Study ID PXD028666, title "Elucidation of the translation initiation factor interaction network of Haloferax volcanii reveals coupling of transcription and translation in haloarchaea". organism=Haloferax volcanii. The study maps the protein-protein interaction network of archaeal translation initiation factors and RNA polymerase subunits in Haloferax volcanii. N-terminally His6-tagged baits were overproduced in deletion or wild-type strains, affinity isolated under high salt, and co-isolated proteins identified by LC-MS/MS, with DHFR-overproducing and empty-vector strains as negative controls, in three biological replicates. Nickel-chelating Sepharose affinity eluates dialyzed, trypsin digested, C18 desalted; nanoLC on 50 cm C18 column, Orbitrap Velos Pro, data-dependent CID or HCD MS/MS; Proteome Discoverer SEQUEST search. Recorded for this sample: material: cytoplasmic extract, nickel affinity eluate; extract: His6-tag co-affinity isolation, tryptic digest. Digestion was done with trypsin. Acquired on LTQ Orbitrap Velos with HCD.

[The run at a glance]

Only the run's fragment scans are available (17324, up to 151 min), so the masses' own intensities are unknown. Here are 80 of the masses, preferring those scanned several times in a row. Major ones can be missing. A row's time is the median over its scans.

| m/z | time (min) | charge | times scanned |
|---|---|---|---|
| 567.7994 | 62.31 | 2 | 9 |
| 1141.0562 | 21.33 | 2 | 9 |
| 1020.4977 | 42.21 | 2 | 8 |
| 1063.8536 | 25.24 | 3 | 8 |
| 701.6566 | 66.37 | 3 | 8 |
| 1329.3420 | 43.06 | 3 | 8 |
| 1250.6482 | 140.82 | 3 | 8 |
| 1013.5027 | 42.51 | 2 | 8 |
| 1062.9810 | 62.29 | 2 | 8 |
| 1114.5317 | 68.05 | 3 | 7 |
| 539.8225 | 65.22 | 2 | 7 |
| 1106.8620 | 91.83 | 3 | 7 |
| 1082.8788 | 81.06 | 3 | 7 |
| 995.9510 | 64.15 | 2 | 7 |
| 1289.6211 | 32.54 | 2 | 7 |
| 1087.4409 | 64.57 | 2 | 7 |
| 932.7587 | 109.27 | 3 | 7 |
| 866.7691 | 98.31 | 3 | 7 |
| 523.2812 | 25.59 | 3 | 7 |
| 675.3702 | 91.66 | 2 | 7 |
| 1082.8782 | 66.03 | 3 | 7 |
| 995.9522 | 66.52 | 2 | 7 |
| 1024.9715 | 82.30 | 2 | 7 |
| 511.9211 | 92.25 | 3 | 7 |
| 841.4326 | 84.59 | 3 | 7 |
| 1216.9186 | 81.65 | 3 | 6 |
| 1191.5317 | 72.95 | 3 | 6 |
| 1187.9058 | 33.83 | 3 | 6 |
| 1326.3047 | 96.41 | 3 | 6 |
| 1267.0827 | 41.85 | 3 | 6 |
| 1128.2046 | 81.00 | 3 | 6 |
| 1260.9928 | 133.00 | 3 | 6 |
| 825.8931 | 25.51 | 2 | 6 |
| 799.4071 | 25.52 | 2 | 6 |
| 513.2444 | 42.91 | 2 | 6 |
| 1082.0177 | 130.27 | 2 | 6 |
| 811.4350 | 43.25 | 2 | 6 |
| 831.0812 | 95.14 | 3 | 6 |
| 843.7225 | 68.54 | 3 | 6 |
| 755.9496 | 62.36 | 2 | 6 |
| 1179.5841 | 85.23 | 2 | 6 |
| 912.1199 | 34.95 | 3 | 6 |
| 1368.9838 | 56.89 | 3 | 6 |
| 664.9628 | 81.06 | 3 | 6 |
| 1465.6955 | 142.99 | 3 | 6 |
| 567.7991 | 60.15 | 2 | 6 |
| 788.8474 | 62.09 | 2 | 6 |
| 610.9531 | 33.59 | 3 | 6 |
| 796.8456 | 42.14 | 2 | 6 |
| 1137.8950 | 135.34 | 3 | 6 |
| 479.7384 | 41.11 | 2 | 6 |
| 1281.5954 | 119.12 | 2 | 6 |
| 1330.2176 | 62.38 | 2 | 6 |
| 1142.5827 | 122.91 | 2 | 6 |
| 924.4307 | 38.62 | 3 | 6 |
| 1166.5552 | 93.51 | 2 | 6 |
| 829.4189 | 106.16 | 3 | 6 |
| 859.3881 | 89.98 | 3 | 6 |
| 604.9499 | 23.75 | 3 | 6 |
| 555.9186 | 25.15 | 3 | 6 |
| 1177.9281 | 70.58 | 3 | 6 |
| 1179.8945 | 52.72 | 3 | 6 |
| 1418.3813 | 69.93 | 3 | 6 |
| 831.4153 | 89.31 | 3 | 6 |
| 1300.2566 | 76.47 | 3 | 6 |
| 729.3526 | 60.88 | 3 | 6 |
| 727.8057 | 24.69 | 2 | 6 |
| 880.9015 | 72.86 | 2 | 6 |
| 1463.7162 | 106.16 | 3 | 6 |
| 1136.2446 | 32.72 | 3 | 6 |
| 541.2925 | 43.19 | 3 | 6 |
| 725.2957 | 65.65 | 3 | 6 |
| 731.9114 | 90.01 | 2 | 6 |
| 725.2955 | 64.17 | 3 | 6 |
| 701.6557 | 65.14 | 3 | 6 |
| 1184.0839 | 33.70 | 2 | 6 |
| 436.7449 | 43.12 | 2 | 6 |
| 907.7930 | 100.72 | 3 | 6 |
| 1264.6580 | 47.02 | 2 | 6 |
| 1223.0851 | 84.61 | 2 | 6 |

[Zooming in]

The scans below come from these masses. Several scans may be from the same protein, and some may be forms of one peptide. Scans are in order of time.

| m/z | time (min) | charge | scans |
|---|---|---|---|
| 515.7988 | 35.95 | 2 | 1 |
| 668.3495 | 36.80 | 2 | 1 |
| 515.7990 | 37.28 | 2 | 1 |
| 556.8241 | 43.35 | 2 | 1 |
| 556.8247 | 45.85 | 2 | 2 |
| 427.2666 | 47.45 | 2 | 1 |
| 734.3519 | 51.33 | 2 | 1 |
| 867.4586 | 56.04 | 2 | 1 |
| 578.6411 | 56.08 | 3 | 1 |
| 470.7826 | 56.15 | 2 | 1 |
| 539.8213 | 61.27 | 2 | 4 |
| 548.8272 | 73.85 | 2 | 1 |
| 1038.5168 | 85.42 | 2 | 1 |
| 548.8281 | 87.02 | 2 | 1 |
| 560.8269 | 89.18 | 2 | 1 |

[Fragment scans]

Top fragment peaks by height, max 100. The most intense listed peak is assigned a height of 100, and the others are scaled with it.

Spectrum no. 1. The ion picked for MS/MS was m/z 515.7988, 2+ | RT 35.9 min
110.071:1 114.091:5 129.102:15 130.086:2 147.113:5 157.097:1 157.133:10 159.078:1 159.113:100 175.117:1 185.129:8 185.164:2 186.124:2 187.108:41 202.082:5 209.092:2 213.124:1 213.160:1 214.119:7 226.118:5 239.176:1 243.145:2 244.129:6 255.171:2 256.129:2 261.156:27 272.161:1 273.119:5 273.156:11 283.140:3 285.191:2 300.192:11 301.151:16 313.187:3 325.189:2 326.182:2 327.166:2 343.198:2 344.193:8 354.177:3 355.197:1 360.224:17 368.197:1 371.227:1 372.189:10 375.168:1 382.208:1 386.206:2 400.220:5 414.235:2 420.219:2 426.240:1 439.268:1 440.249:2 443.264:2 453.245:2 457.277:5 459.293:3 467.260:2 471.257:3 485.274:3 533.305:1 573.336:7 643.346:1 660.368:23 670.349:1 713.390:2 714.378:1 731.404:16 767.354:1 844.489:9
Top candidate: SVLASGGVVNK [confident, 99%]
Protein: NUDIX domain-containing protein (JK351_12485, A0A8T5C3S2)
Fragment annotation:
147.11,y_1
261.16,y_2
360.22,y_3
459.29,y_4
573.34,y_6
660.37,y_7
731.40,y_8
844.49,y_9
187.11,b_2
300.19,b_3
371.23,b_4
129.10,y_1-H2O
130.09,y_1-NH3
243.15,y_2-H2O
244.13,y_2-NH3
343.20,y_3-NH3
643.35,y_7-NH3
713.39,y_8-H2O
714.38,y_8-NH3
414.24,y_9-NH3++
440.25,b_5-H2O
159.11,a_2
157.10,internal GV
157.13,internal LA-CO
185.13,internal LA
185.16,internal VL-CO
186.12,internal VN-CO
202.08,internal SGG
213.16,internal VL
214.12,internal VN
272.16,internal LAS
273.12,internal ASGG
301.15,internal SGGV
313.19,internal VVN

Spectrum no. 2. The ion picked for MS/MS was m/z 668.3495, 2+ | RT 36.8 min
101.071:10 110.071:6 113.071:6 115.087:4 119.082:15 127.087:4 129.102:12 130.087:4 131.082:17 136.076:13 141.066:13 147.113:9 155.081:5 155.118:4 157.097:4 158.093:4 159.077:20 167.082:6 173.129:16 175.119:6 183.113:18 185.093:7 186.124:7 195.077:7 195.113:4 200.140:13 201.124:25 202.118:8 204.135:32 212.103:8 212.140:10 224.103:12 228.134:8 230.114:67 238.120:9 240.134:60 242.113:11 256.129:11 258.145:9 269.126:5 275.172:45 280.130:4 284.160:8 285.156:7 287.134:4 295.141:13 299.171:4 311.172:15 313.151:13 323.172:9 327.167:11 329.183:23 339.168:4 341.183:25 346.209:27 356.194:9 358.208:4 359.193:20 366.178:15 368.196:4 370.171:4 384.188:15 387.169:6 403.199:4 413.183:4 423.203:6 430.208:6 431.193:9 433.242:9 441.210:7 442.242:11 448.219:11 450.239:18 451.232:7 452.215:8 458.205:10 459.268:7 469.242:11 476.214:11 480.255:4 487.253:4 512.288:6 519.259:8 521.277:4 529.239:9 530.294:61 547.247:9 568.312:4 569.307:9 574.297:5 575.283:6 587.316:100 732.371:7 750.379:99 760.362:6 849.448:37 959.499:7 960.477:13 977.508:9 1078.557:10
Top candidate: GTVTQVYGPSAAGK [confident, 99%]
Protein: DNA repair and recombination protein RadB (radB, D4GWN1)
Fragment annotation:
147.11,y_1
204.14,y_2
275.17,y_3
346.21,y_4
433.24,y_5
530.29,y_6
587.32,y_7
750.38,y_8
849.45,y_9
977.51,y_10
1078.56,y_11
159.08,b_2
258.15,b_3
359.19,b_4
487.25,b_5
129.10,y_1-H2O
130.09,y_1-NH3
186.12,y_2-H2O
329.18,y_4-NH3
512.29,y_6-H2O
569.31,y_7-H2O
285.16,y_7-H2O++
959.50,y_10-H2O
960.48,y_10-NH3
480.26,y_10-H2O++
141.07,b_2-H2O
240.13,b_3-H2O
341.18,b_4-H2O
469.24,b_5-H2O
568.31,b_6-H2O
131.08,a_2
127.09,internal GP-CO
155.08,internal GP
157.10,internal PS-CO
167.08,internal PS-H2O
173.13,internal TV-CO
183.11,internal TV-H2O
185.09,internal PS
200.14,internal QV-CO
201.12,internal TV
202.12,internal TQ-CO
212.10,internal TQ-H2O
224.10,internal GPS-H2O
228.13,internal QV
230.11,internal TQ
238.12,internal PSA-H2O
242.11,internal GPS
256.13,internal PSA
287.13,internal SAAG
313.15,internal GPSA
327.17,internal PSAA
384.19,internal PSAAG
448.22,internal QVYG
101.07,imm Q
136.08,imm Y

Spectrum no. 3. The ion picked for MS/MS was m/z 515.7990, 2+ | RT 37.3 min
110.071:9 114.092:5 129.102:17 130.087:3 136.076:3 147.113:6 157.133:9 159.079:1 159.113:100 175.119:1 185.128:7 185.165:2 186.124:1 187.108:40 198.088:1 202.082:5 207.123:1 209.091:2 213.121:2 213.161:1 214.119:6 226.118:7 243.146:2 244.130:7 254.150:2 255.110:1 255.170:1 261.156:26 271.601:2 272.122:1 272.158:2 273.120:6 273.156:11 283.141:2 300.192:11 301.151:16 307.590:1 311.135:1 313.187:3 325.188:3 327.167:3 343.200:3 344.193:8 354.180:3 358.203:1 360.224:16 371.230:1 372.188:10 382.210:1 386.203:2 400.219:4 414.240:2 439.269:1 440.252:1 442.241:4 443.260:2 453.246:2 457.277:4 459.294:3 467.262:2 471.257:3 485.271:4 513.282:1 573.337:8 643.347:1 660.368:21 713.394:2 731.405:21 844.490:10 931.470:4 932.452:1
Same precursor as scan 1. The peaks in common include scan 1's y_1, y_2, y_3, y_4, y_6, y_7, y_8 and y_9.
Top candidate: SVLASGGVVNK [confident, 99%]
Protein: NUDIX domain-containing protein (JK351_12485, A0A8T5C3S2)
Fragment annotation:
147.11,y_1
261.16,y_2
360.22,y_3
459.29,y_4
573.34,y_6
660.37,y_7
731.41,y_8
844.49,y_9
187.11,b_2
300.19,b_3
371.23,b_4
129.10,y_1-H2O
130.09,y_1-NH3
243.15,y_2-H2O
244.13,y_2-NH3
343.20,y_3-NH3
643.35,y_7-NH3
713.39,y_8-H2O
440.25,b_5-H2O
159.11,a_2
157.13,internal LA-CO
185.13,internal LA
185.17,internal VL-CO
186.12,internal VN-CO
202.08,internal SGG
213.16,internal VL
214.12,internal VN
273.12,internal ASGG
301.15,internal SGGV
313.19,internal VVN

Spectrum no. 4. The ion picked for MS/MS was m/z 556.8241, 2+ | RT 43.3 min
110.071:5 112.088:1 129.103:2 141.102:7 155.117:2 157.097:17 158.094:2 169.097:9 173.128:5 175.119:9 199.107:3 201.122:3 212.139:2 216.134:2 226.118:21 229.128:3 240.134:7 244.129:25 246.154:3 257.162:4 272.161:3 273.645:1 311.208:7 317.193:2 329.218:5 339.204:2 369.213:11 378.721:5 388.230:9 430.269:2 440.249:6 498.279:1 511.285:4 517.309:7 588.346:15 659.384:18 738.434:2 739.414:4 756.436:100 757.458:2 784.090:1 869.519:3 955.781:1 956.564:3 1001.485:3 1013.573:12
Top candidate: unidentified

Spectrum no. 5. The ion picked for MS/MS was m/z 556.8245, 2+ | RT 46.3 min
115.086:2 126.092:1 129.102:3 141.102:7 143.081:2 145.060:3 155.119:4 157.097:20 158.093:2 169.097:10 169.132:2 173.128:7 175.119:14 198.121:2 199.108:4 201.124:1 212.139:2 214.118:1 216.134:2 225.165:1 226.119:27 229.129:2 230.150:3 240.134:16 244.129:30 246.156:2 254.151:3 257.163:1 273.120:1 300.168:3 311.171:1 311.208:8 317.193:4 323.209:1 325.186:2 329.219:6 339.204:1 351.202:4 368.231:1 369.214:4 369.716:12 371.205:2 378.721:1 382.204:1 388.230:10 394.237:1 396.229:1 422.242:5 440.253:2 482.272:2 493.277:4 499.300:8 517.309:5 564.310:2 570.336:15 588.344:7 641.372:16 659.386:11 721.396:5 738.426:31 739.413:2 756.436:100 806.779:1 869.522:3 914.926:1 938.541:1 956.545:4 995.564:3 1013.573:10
Top candidate: unassigned

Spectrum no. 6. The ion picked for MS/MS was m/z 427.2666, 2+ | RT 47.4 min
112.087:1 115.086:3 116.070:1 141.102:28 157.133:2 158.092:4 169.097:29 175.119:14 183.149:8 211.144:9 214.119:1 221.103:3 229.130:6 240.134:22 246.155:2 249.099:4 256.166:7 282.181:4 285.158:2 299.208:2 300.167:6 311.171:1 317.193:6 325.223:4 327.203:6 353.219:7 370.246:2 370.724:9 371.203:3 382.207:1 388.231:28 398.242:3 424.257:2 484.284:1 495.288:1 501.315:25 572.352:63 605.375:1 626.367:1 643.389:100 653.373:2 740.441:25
Top candidate: LPAALAAAR [confident, 99%]
Protein: NUDIX domain-containing protein (JK351_12485, A0A8T5C3S2)
Fragment annotation:
175.12,y_1
246.16,y_2
317.19,y_3
388.23,y_4
501.32,y_5
572.35,y_6
643.39,y_7
740.44,y_8
370.72,y_8++
211.14,b_2
282.18,b_3
353.22,b_4
158.09,y_1-NH3
229.13,y_2-NH3
300.17,y_3-NH3
371.20,y_4-NH3
484.28,y_5-NH3
626.37,y_7-NH3
183.15,a_2
325.22,a_4
141.10,internal PA-CO
169.10,internal PA
214.12,internal AAA
240.13,internal PAA
256.17,internal AAL
327.20,internal AALA
424.26,internal PAALA
112.09,imm R-NH3

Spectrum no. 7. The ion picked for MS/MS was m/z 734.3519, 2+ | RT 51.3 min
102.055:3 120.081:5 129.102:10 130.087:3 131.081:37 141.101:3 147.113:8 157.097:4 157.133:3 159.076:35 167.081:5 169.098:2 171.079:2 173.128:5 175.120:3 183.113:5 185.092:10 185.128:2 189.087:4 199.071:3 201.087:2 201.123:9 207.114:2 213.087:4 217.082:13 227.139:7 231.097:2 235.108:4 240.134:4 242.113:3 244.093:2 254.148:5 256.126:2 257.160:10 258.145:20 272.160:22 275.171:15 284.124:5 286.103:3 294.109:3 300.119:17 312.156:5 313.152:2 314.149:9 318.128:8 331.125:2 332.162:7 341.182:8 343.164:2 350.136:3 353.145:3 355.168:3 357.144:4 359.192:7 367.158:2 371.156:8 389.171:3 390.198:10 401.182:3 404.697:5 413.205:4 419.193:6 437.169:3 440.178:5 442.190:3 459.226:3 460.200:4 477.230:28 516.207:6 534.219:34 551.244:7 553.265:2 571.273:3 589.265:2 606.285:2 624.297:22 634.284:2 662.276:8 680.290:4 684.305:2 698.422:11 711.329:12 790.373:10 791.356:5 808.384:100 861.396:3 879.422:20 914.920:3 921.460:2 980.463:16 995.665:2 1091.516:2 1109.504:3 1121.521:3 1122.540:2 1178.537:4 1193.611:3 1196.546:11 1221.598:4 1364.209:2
Top candidate: SALSETAPSFSDQK [confident, 99%]
Protein: BMP family protein (JK351_01470, A0A8T5CVQ1)
Fragment annotation:
147.11,y_1
275.17,y_2
390.20,y_3
477.23,y_4
624.30,y_5
711.33,y_6
808.38,y_7
404.70,y_7++
879.42,y_8
980.46,y_9
1109.50,y_10
1196.55,y_11
159.08,b_2
272.16,b_3
359.19,b_4
129.10,y_1-H2O
130.09,y_1-NH3
257.16,y_2-H2O
258.15,y_2-NH3
460.20,y_4-NH3
606.29,y_5-H2O
790.37,y_7-H2O
791.36,y_7-NH3
1178.54,y_11-H2O
254.15,b_3-H2O
341.18,b_4-H2O
571.27,b_6-H2O
131.08,a_2
141.10,internal AP-CO
157.10,internal PS-CO
157.13,internal AL-CO
167.08,internal PS-H2O
169.10,internal AP
173.13,internal LS-CO
183.11,internal LS-H2O
185.09,internal PS
185.13,internal AL
189.09,internal SE-CO
199.07,internal SE-H2O
201.12,internal LS
207.11,internal SF-CO
213.09,internal ET-H2O
217.08,internal SE
231.10,internal ET
235.11,internal SF
244.09,internal DQ
300.12,internal SET-H2O
314.15,internal PSF-H2O
318.13,internal SET
331.13,internal SDQ
332.16,internal PSF
350.14,internal FSD
419.19,internal PSFS
437.17,internal SFSD
534.22,internal PSFSD
662.28,internal PSFSDQ
102.06,imm E
120.08,imm F

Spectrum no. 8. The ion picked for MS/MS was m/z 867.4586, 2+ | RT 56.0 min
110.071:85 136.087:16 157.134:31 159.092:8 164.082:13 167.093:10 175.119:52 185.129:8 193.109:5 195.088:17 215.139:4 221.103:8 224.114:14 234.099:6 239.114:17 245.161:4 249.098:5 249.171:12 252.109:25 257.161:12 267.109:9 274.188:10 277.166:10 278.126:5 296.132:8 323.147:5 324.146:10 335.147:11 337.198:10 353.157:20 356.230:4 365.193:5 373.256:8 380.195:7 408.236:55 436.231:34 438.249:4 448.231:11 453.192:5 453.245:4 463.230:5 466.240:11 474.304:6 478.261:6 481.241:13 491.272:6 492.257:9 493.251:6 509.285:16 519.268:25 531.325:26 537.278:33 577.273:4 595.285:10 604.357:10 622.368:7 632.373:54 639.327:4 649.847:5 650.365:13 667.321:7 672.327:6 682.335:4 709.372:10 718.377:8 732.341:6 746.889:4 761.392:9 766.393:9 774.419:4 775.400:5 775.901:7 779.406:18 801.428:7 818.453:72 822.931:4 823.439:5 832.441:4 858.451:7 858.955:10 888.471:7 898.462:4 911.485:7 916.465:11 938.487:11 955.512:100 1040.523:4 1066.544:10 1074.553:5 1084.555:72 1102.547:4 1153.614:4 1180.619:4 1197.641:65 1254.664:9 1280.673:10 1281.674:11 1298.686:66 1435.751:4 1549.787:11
Top candidate: ALGGHTLEHWTGTVVR [confident, 99%]
Protein: DNA repair and recombination protein RadB (radB, D4GWN1)
Fragment annotation:
175.12,y_1
274.19,y_2
373.26,y_3
474.30,y_4
531.33,y_5
632.37,y_6
818.45,y_7
955.51,y_8
478.26,y_8++
1084.56,y_9
1197.64,y_10
1298.69,y_11
649.85,y_11++
1435.75,y_12
718.38,y_12++
746.89,y_13++
1549.79,y_14
775.40,y_14++
185.13,b_2
436.23,b_5
537.28,b_6
650.37,b_7
779.41,b_8
916.47,b_9
1102.55,b_10
257.16,y_2-NH3
356.23,y_3-NH3
801.43,y_7-NH3
938.49,y_8-NH3
1066.54,y_9-H2O
1180.62,y_10-NH3
1280.67,y_11-H2O
709.37,y_12-H2O++
766.39,y_14-H2O++
822.93,y_15-H2O++
519.27,b_6-H2O
761.39,b_8-H2O
898.46,b_9-H2O
672.33,b_13-H2O++
157.13,a_2
408.24,a_5
509.29,a_6
622.37,a_7
888.47,a_9
1074.55,a_10
858.45,parent-H2O++
167.09,internal GH-CO
195.09,internal GH
215.14,internal TL
221.10,internal HT-H2O
239.11,internal HT
249.10,internal EH-H2O
252.11,internal GGH
267.11,internal EH
324.15,internal HW
353.16,internal GGHT
365.19,internal LGGH
380.20,internal LEH
453.19,internal EHW
481.24,internal HTLE
110.07,imm H
159.09,imm W
775.90,y_14++ M+1
823.44,y_15-H2O++ M+1
858.96,parent-H2O++ M+1
1281.67,y_11-H2O M+1

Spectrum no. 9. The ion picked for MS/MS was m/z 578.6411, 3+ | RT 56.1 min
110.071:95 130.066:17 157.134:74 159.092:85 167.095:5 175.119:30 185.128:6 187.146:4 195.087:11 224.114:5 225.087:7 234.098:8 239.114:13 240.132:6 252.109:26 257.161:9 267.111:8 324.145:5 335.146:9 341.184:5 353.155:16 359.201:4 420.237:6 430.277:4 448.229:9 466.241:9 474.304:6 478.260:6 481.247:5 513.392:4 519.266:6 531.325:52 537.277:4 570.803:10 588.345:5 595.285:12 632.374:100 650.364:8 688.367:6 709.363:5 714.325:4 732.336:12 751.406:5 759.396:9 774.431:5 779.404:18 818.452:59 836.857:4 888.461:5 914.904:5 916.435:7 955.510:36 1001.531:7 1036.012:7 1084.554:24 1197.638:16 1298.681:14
Same neutral mass as scan 8, at another charge and at about the same time. Recurring here: that scan's y_5, y_6, y_7, y_8, y_8++, y_9, y_10 and y_11.
Top candidate: ALGGHTLEHWTGTVVR [confident, 99%]
Protein: DNA repair and recombination protein RadB (radB, D4GWN1)
Fragment annotation:
175.12,y_1
474.30,y_4
531.33,y_5
632.37,y_6
818.45,y_7
955.51,y_8
478.26,y_8++
1084.55,y_9
1197.64,y_10
1298.68,y_11
185.13,b_2
537.28,b_6
650.36,b_7
779.40,b_8
257.16,y_2-NH3
519.27,b_6-H2O
157.13,a_2
751.41,a_8
167.10,internal GH-CO
195.09,internal GH
239.11,internal HT
252.11,internal GGH
267.11,internal EH
324.15,internal HW
353.16,internal GGHT
110.07,imm H
159.09,imm W

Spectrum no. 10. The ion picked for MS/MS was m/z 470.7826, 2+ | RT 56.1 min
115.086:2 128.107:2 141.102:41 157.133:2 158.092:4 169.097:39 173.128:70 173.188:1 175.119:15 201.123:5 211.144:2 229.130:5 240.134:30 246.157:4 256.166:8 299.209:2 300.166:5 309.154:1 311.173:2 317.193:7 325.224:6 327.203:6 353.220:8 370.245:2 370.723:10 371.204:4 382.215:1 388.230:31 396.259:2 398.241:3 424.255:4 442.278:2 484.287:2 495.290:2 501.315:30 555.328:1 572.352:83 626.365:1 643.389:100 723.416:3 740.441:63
Relative to scan 6, the neutral mass is about 87.03 Da heavier. Shared peaks include that scan's y_2, y_3, y_4, y_5, y_6, y_7, y_8 and y_8++.
Top candidate: SLPAALAAAR [confident, 99%]
Protein: NUDIX domain-containing protein (JK351_12485, A0A8T5C3S2)
Fragment annotation:
175.12,y_1
246.16,y_2
317.19,y_3
388.23,y_4
501.32,y_5
572.35,y_6
643.39,y_7
740.44,y_8
370.72,y_8++
201.12,b_2
158.09,y_1-NH3
229.13,y_2-NH3
300.17,y_3-NH3
371.20,y_4-NH3
484.29,y_5-NH3
555.33,y_6-NH3
626.37,y_7-NH3
723.42,y_8-NH3
173.13,a_2
141.10,internal PA-CO
169.10,internal PA
211.14,internal LP
240.13,internal PAA
256.17,internal AAL
327.20,internal AALA
353.22,internal LPAA
424.26,internal PAALA
495.29,internal PAALAA

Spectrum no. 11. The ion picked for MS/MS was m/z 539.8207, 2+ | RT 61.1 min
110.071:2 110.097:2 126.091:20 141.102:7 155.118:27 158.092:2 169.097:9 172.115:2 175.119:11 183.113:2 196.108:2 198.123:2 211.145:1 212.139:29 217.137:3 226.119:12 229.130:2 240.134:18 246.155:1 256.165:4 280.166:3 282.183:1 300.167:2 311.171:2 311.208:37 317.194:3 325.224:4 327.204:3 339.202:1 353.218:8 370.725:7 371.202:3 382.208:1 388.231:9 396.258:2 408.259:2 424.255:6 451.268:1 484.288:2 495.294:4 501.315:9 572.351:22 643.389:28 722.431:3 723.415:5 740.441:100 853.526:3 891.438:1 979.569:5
Compared with scan 10, this peptide measures about 138.08 Da heavier. Shared peaks include scan 10's y_2, y_3, y_4, y_5, y_6, y_7, y_8 and y_8++. Shifted by that mass: that scan's b_2 to 339.20 (b_4 here).
Top candidate: VGS[Dehydrated]LPAALAAAR [leaning, 80%]; or something else [doubtful, 20%]
Protein: NUDIX domain-containing protein (JK351_12485, A0A8T5C3S2), if the peptide is right
Fragment annotation:
175.12,y_1
246.16,y_2
317.19,y_3
388.23,y_4
501.32,y_5
572.35,y_6
643.39,y_7
740.44,y_8
370.73,y_8++
853.53,y_9
979.57,y_11
226.12,b_3
339.20,b_4
158.09,y_1-NH3
229.13,y_2-NH3
300.17,y_3-NH3
371.20,y_4-NH3
484.29,y_5-NH3
723.42,y_8-NH3
198.12,a_3
311.21,a_4
141.10,internal PA-CO
155.12,internal S[Dehydrated]L-CO
169.10,internal PA
183.11,internal S[Dehydrated]L
211.15,internal LP
240.13,internal GS[Dehydrated]L
256.17,internal AAL
280.17,internal S[Dehydrated]LP
282.18,internal LPA
327.20,internal AALA
353.22,internal LPAA
424.26,internal PAALA
495.29,internal PAALAA

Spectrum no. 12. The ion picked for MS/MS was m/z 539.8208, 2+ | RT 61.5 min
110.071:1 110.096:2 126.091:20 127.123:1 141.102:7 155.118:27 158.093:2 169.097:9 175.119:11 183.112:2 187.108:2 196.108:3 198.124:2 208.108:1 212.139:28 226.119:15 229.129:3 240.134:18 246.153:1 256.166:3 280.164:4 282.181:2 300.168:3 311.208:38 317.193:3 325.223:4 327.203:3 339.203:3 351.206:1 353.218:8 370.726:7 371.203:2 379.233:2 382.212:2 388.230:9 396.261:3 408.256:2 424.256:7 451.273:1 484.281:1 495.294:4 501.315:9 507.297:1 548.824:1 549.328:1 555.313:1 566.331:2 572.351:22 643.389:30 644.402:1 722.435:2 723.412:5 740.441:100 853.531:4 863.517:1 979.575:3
Against scan 10, the neutral mass is about 138.08 Da heavier. Shared peaks include scan 10's y_2, y_3, y_4, y_5, y_6, y_7, y_8 and y_8++. Moved by the same mass: scan 10's b_2 to 339.20 (b_4 here).
Top candidate: VGS[Dehydrated]LPAALAAAR [leaning, 80%]; or something else [doubtful, 20%]
Protein: NUDIX domain-containing protein (JK351_12485, A0A8T5C3S2), if the peptide is right
Fragment annotation:
175.12,y_1
246.15,y_2
317.19,y_3
388.23,y_4
501.32,y_5
572.35,y_6
643.39,y_7
740.44,y_8
370.73,y_8++
853.53,y_9
979.58,y_11
226.12,b_3
339.20,b_4
507.30,b_6
158.09,y_1-NH3
229.13,y_2-NH3
300.17,y_3-NH3
371.20,y_4-NH3
723.41,y_8-NH3
208.11,b_3-H2O
198.12,a_3
311.21,a_4
141.10,internal PA-CO
155.12,internal S[Dehydrated]L-CO
169.10,internal PA
183.11,internal S[Dehydrated]L
240.13,internal GS[Dehydrated]L
256.17,internal AAL
280.16,internal S[Dehydrated]LP
282.18,internal LPA
327.20,internal AALA
351.21,internal S[Dehydrated]LPA
353.22,internal LPAA
424.26,internal PAALA
495.29,internal PAALAA

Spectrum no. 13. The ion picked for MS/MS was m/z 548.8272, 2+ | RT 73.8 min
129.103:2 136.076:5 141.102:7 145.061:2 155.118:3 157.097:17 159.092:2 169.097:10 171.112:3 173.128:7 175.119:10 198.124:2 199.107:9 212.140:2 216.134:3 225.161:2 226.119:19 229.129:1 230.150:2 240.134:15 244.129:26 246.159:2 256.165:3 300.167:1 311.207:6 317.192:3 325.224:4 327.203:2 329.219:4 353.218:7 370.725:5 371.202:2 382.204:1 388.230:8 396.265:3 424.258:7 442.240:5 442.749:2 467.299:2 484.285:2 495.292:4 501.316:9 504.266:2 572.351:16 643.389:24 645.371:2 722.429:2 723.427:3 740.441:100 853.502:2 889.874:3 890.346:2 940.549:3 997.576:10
Compared with scan 10, the neutral mass is about 156.09 Da heavier. The peaks in common include scan 10's y_2, y_3, y_4, y_5, y_6, y_7, y_8 and y_8++.
Top candidate: VGSLPAALAAAR [confident, 99%]
Protein: NUDIX domain-containing protein (JK351_12485, A0A8T5C3S2)
Fragment annotation:
175.12,y_1
246.16,y_2
317.19,y_3
388.23,y_4
501.32,y_5
572.35,y_6
643.39,y_7
740.44,y_8
370.73,y_8++
940.55,y_10
997.58,y_11
157.10,b_2
244.13,b_3
229.13,y_2-NH3
300.17,y_3-NH3
371.20,y_4-NH3
484.29,y_5-NH3
226.12,b_3-H2O
129.10,a_2
216.13,a_3
141.10,internal PA-CO
145.06,internal GS
169.10,internal PA
240.13,internal PAA
256.17,internal AAL
327.20,internal AALA
353.22,internal LPAA
424.26,internal PAALA
495.29,internal PAALAA

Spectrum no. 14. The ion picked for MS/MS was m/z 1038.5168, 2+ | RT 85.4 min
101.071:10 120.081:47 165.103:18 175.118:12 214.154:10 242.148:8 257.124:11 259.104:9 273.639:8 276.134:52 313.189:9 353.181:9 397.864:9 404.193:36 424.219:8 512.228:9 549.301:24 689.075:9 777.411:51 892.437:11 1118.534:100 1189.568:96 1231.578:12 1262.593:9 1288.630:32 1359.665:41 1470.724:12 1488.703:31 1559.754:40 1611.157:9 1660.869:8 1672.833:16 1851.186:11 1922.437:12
Top candidate: FQQLAEAVAPEDVESVTSR [confident, 99%]
Protein: DNA repair and recombination protein RadB (radB, D4GWN1)
Fragment annotation:
175.12,y_1
549.30,y_5
777.41,y_7
892.44,y_8
1118.53,y_10
1189.57,y_11
1288.63,y_12
1359.67,y_13
1488.70,y_14
1559.75,y_15
1672.83,y_16
276.13,b_2
404.19,b_3
1470.72,y_14-H2O
259.10,b_2-NH3
214.15,internal QL-CO
242.15,internal QL
257.12,internal QQ
313.19,internal QLA
101.07,imm Q
120.08,imm F

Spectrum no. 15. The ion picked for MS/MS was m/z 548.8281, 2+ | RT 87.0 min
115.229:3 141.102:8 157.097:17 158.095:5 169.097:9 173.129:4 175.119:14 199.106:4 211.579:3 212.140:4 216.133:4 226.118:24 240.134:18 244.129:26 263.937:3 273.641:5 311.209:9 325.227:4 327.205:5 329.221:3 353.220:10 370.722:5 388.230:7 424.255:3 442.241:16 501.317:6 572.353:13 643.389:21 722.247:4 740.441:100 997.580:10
Same precursor as scan 13, but 13 min later. Recurring here: scan 13's y_1, y_4, y_5, y_6, y_7, y_8, y_8++ and y_11.
Top candidate: VGSLPAALAAAR [confident, 99%]
Protein: NUDIX domain-containing protein (JK351_12485, A0A8T5C3S2)
Fragment annotation:
175.12,y_1
388.23,y_4
501.32,y_5
572.35,y_6
643.39,y_7
740.44,y_8
370.72,y_8++
997.58,y_11
157.10,b_2
244.13,b_3
158.10,y_1-NH3
226.12,b_3-H2O
216.13,a_3
141.10,internal PA-CO
169.10,internal PA
240.13,internal PAA
327.21,internal AALA
353.22,internal LPAA
424.26,internal PAALA

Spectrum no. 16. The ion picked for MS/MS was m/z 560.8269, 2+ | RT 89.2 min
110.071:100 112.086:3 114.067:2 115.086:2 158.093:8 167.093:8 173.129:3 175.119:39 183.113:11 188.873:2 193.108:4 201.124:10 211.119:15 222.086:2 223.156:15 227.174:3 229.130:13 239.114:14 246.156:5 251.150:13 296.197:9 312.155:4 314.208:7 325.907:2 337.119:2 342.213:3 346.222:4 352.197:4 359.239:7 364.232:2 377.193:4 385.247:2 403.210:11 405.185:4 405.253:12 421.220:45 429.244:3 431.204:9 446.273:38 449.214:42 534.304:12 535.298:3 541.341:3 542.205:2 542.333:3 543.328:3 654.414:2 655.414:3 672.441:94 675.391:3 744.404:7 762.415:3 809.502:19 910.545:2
Top candidate: [Gln->pyro-Glu]-QVTHLLSLAR [confident, 99%]
Protein: DNA repair and recombination protein RadB (radB, D4GWN1)
Fragment annotation:
175.12,y_1
246.16,y_2
359.24,y_3
446.27,y_4
672.44,y_6
809.50,y_7
405.25,y_7++
910.55,y_8
312.16,b_3
449.21,b_4
762.42,b_7
158.09,y_1-NH3
229.13,y_2-NH3
342.21,y_3-NH3
429.24,y_4-NH3
541.34,y_5-H2O
542.33,y_5-NH3
655.41,y_6-NH3
431.20,b_4-H2O
744.40,b_7-H2O
183.11,a_2
421.22,a_4
173.13,internal VT-CO
201.12,internal VT
211.12,internal TH-CO
223.16,internal HL-CO
227.17,internal LL
239.11,internal TH
251.15,internal HL
296.20,internal LLS-H2O
314.21,internal LLS
352.20,internal THL
364.23,internal HLL
385.25,internal LSLA
110.07,imm H
112.09,imm R-NH3

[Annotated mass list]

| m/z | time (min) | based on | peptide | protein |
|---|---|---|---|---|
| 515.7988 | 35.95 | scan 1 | SVLASGGVVNK | NUDIX domain-containing protein (A0A8T5C3S2) |
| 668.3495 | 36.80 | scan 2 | GTVTQVYGPSAAGK | radB |
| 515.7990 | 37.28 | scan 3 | SVLASGGVVNK | NUDIX domain-containing protein (A0A8T5C3S2) |
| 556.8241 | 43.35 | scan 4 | unknown | - |
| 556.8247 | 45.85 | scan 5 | unknown | - |
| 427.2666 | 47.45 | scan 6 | LPAALAAAR | NUDIX domain-containing protein (A0A8T5C3S2) |
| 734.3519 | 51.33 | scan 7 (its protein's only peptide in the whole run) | SALSETAPSFSDQK | BMP family protein (A0A8T5CVQ1) (rests on one peptide) |
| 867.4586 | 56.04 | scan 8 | ALGGHTLEHWTGTVVR | radB |
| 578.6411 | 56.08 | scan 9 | ALGGHTLEHWTGTVVR | radB |
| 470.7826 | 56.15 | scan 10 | SLPAALAAAR | NUDIX domain-containing protein (A0A8T5C3S2) |
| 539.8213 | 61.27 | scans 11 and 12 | VGS[Dehydrated]LPAALAAAR (uncertain) | NUDIX domain-containing protein (A0A8T5C3S2), if the peptide is right |
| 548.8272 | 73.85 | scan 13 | VGSLPAALAAAR | NUDIX domain-containing protein (A0A8T5C3S2) |
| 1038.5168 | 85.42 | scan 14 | FQQLAEAVAPEDVESVTSR | radB |
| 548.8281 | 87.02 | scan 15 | VGSLPAALAAAR | NUDIX domain-containing protein (A0A8T5C3S2) |
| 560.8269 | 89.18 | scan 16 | [Gln->pyro-Glu]-QVTHLLSLAR | radB |

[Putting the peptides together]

- Scans 1, 3, 6, 10, 13 and 15: 4 peptides of NUDIX domain-containing protein (JK351_12485, A0A8T5C3S2). These scans cover residues 311-333 of its 413 residues. Scans 11 and 12 may belong here too.
- Scans 2, 8, 9, 14 and 16: 4 peptides of DNA repair and recombination protein RadB (radB, D4GWN1). These scans cover residues 23-36, 67-85, 143-152 and 175-190 of its 229 residues.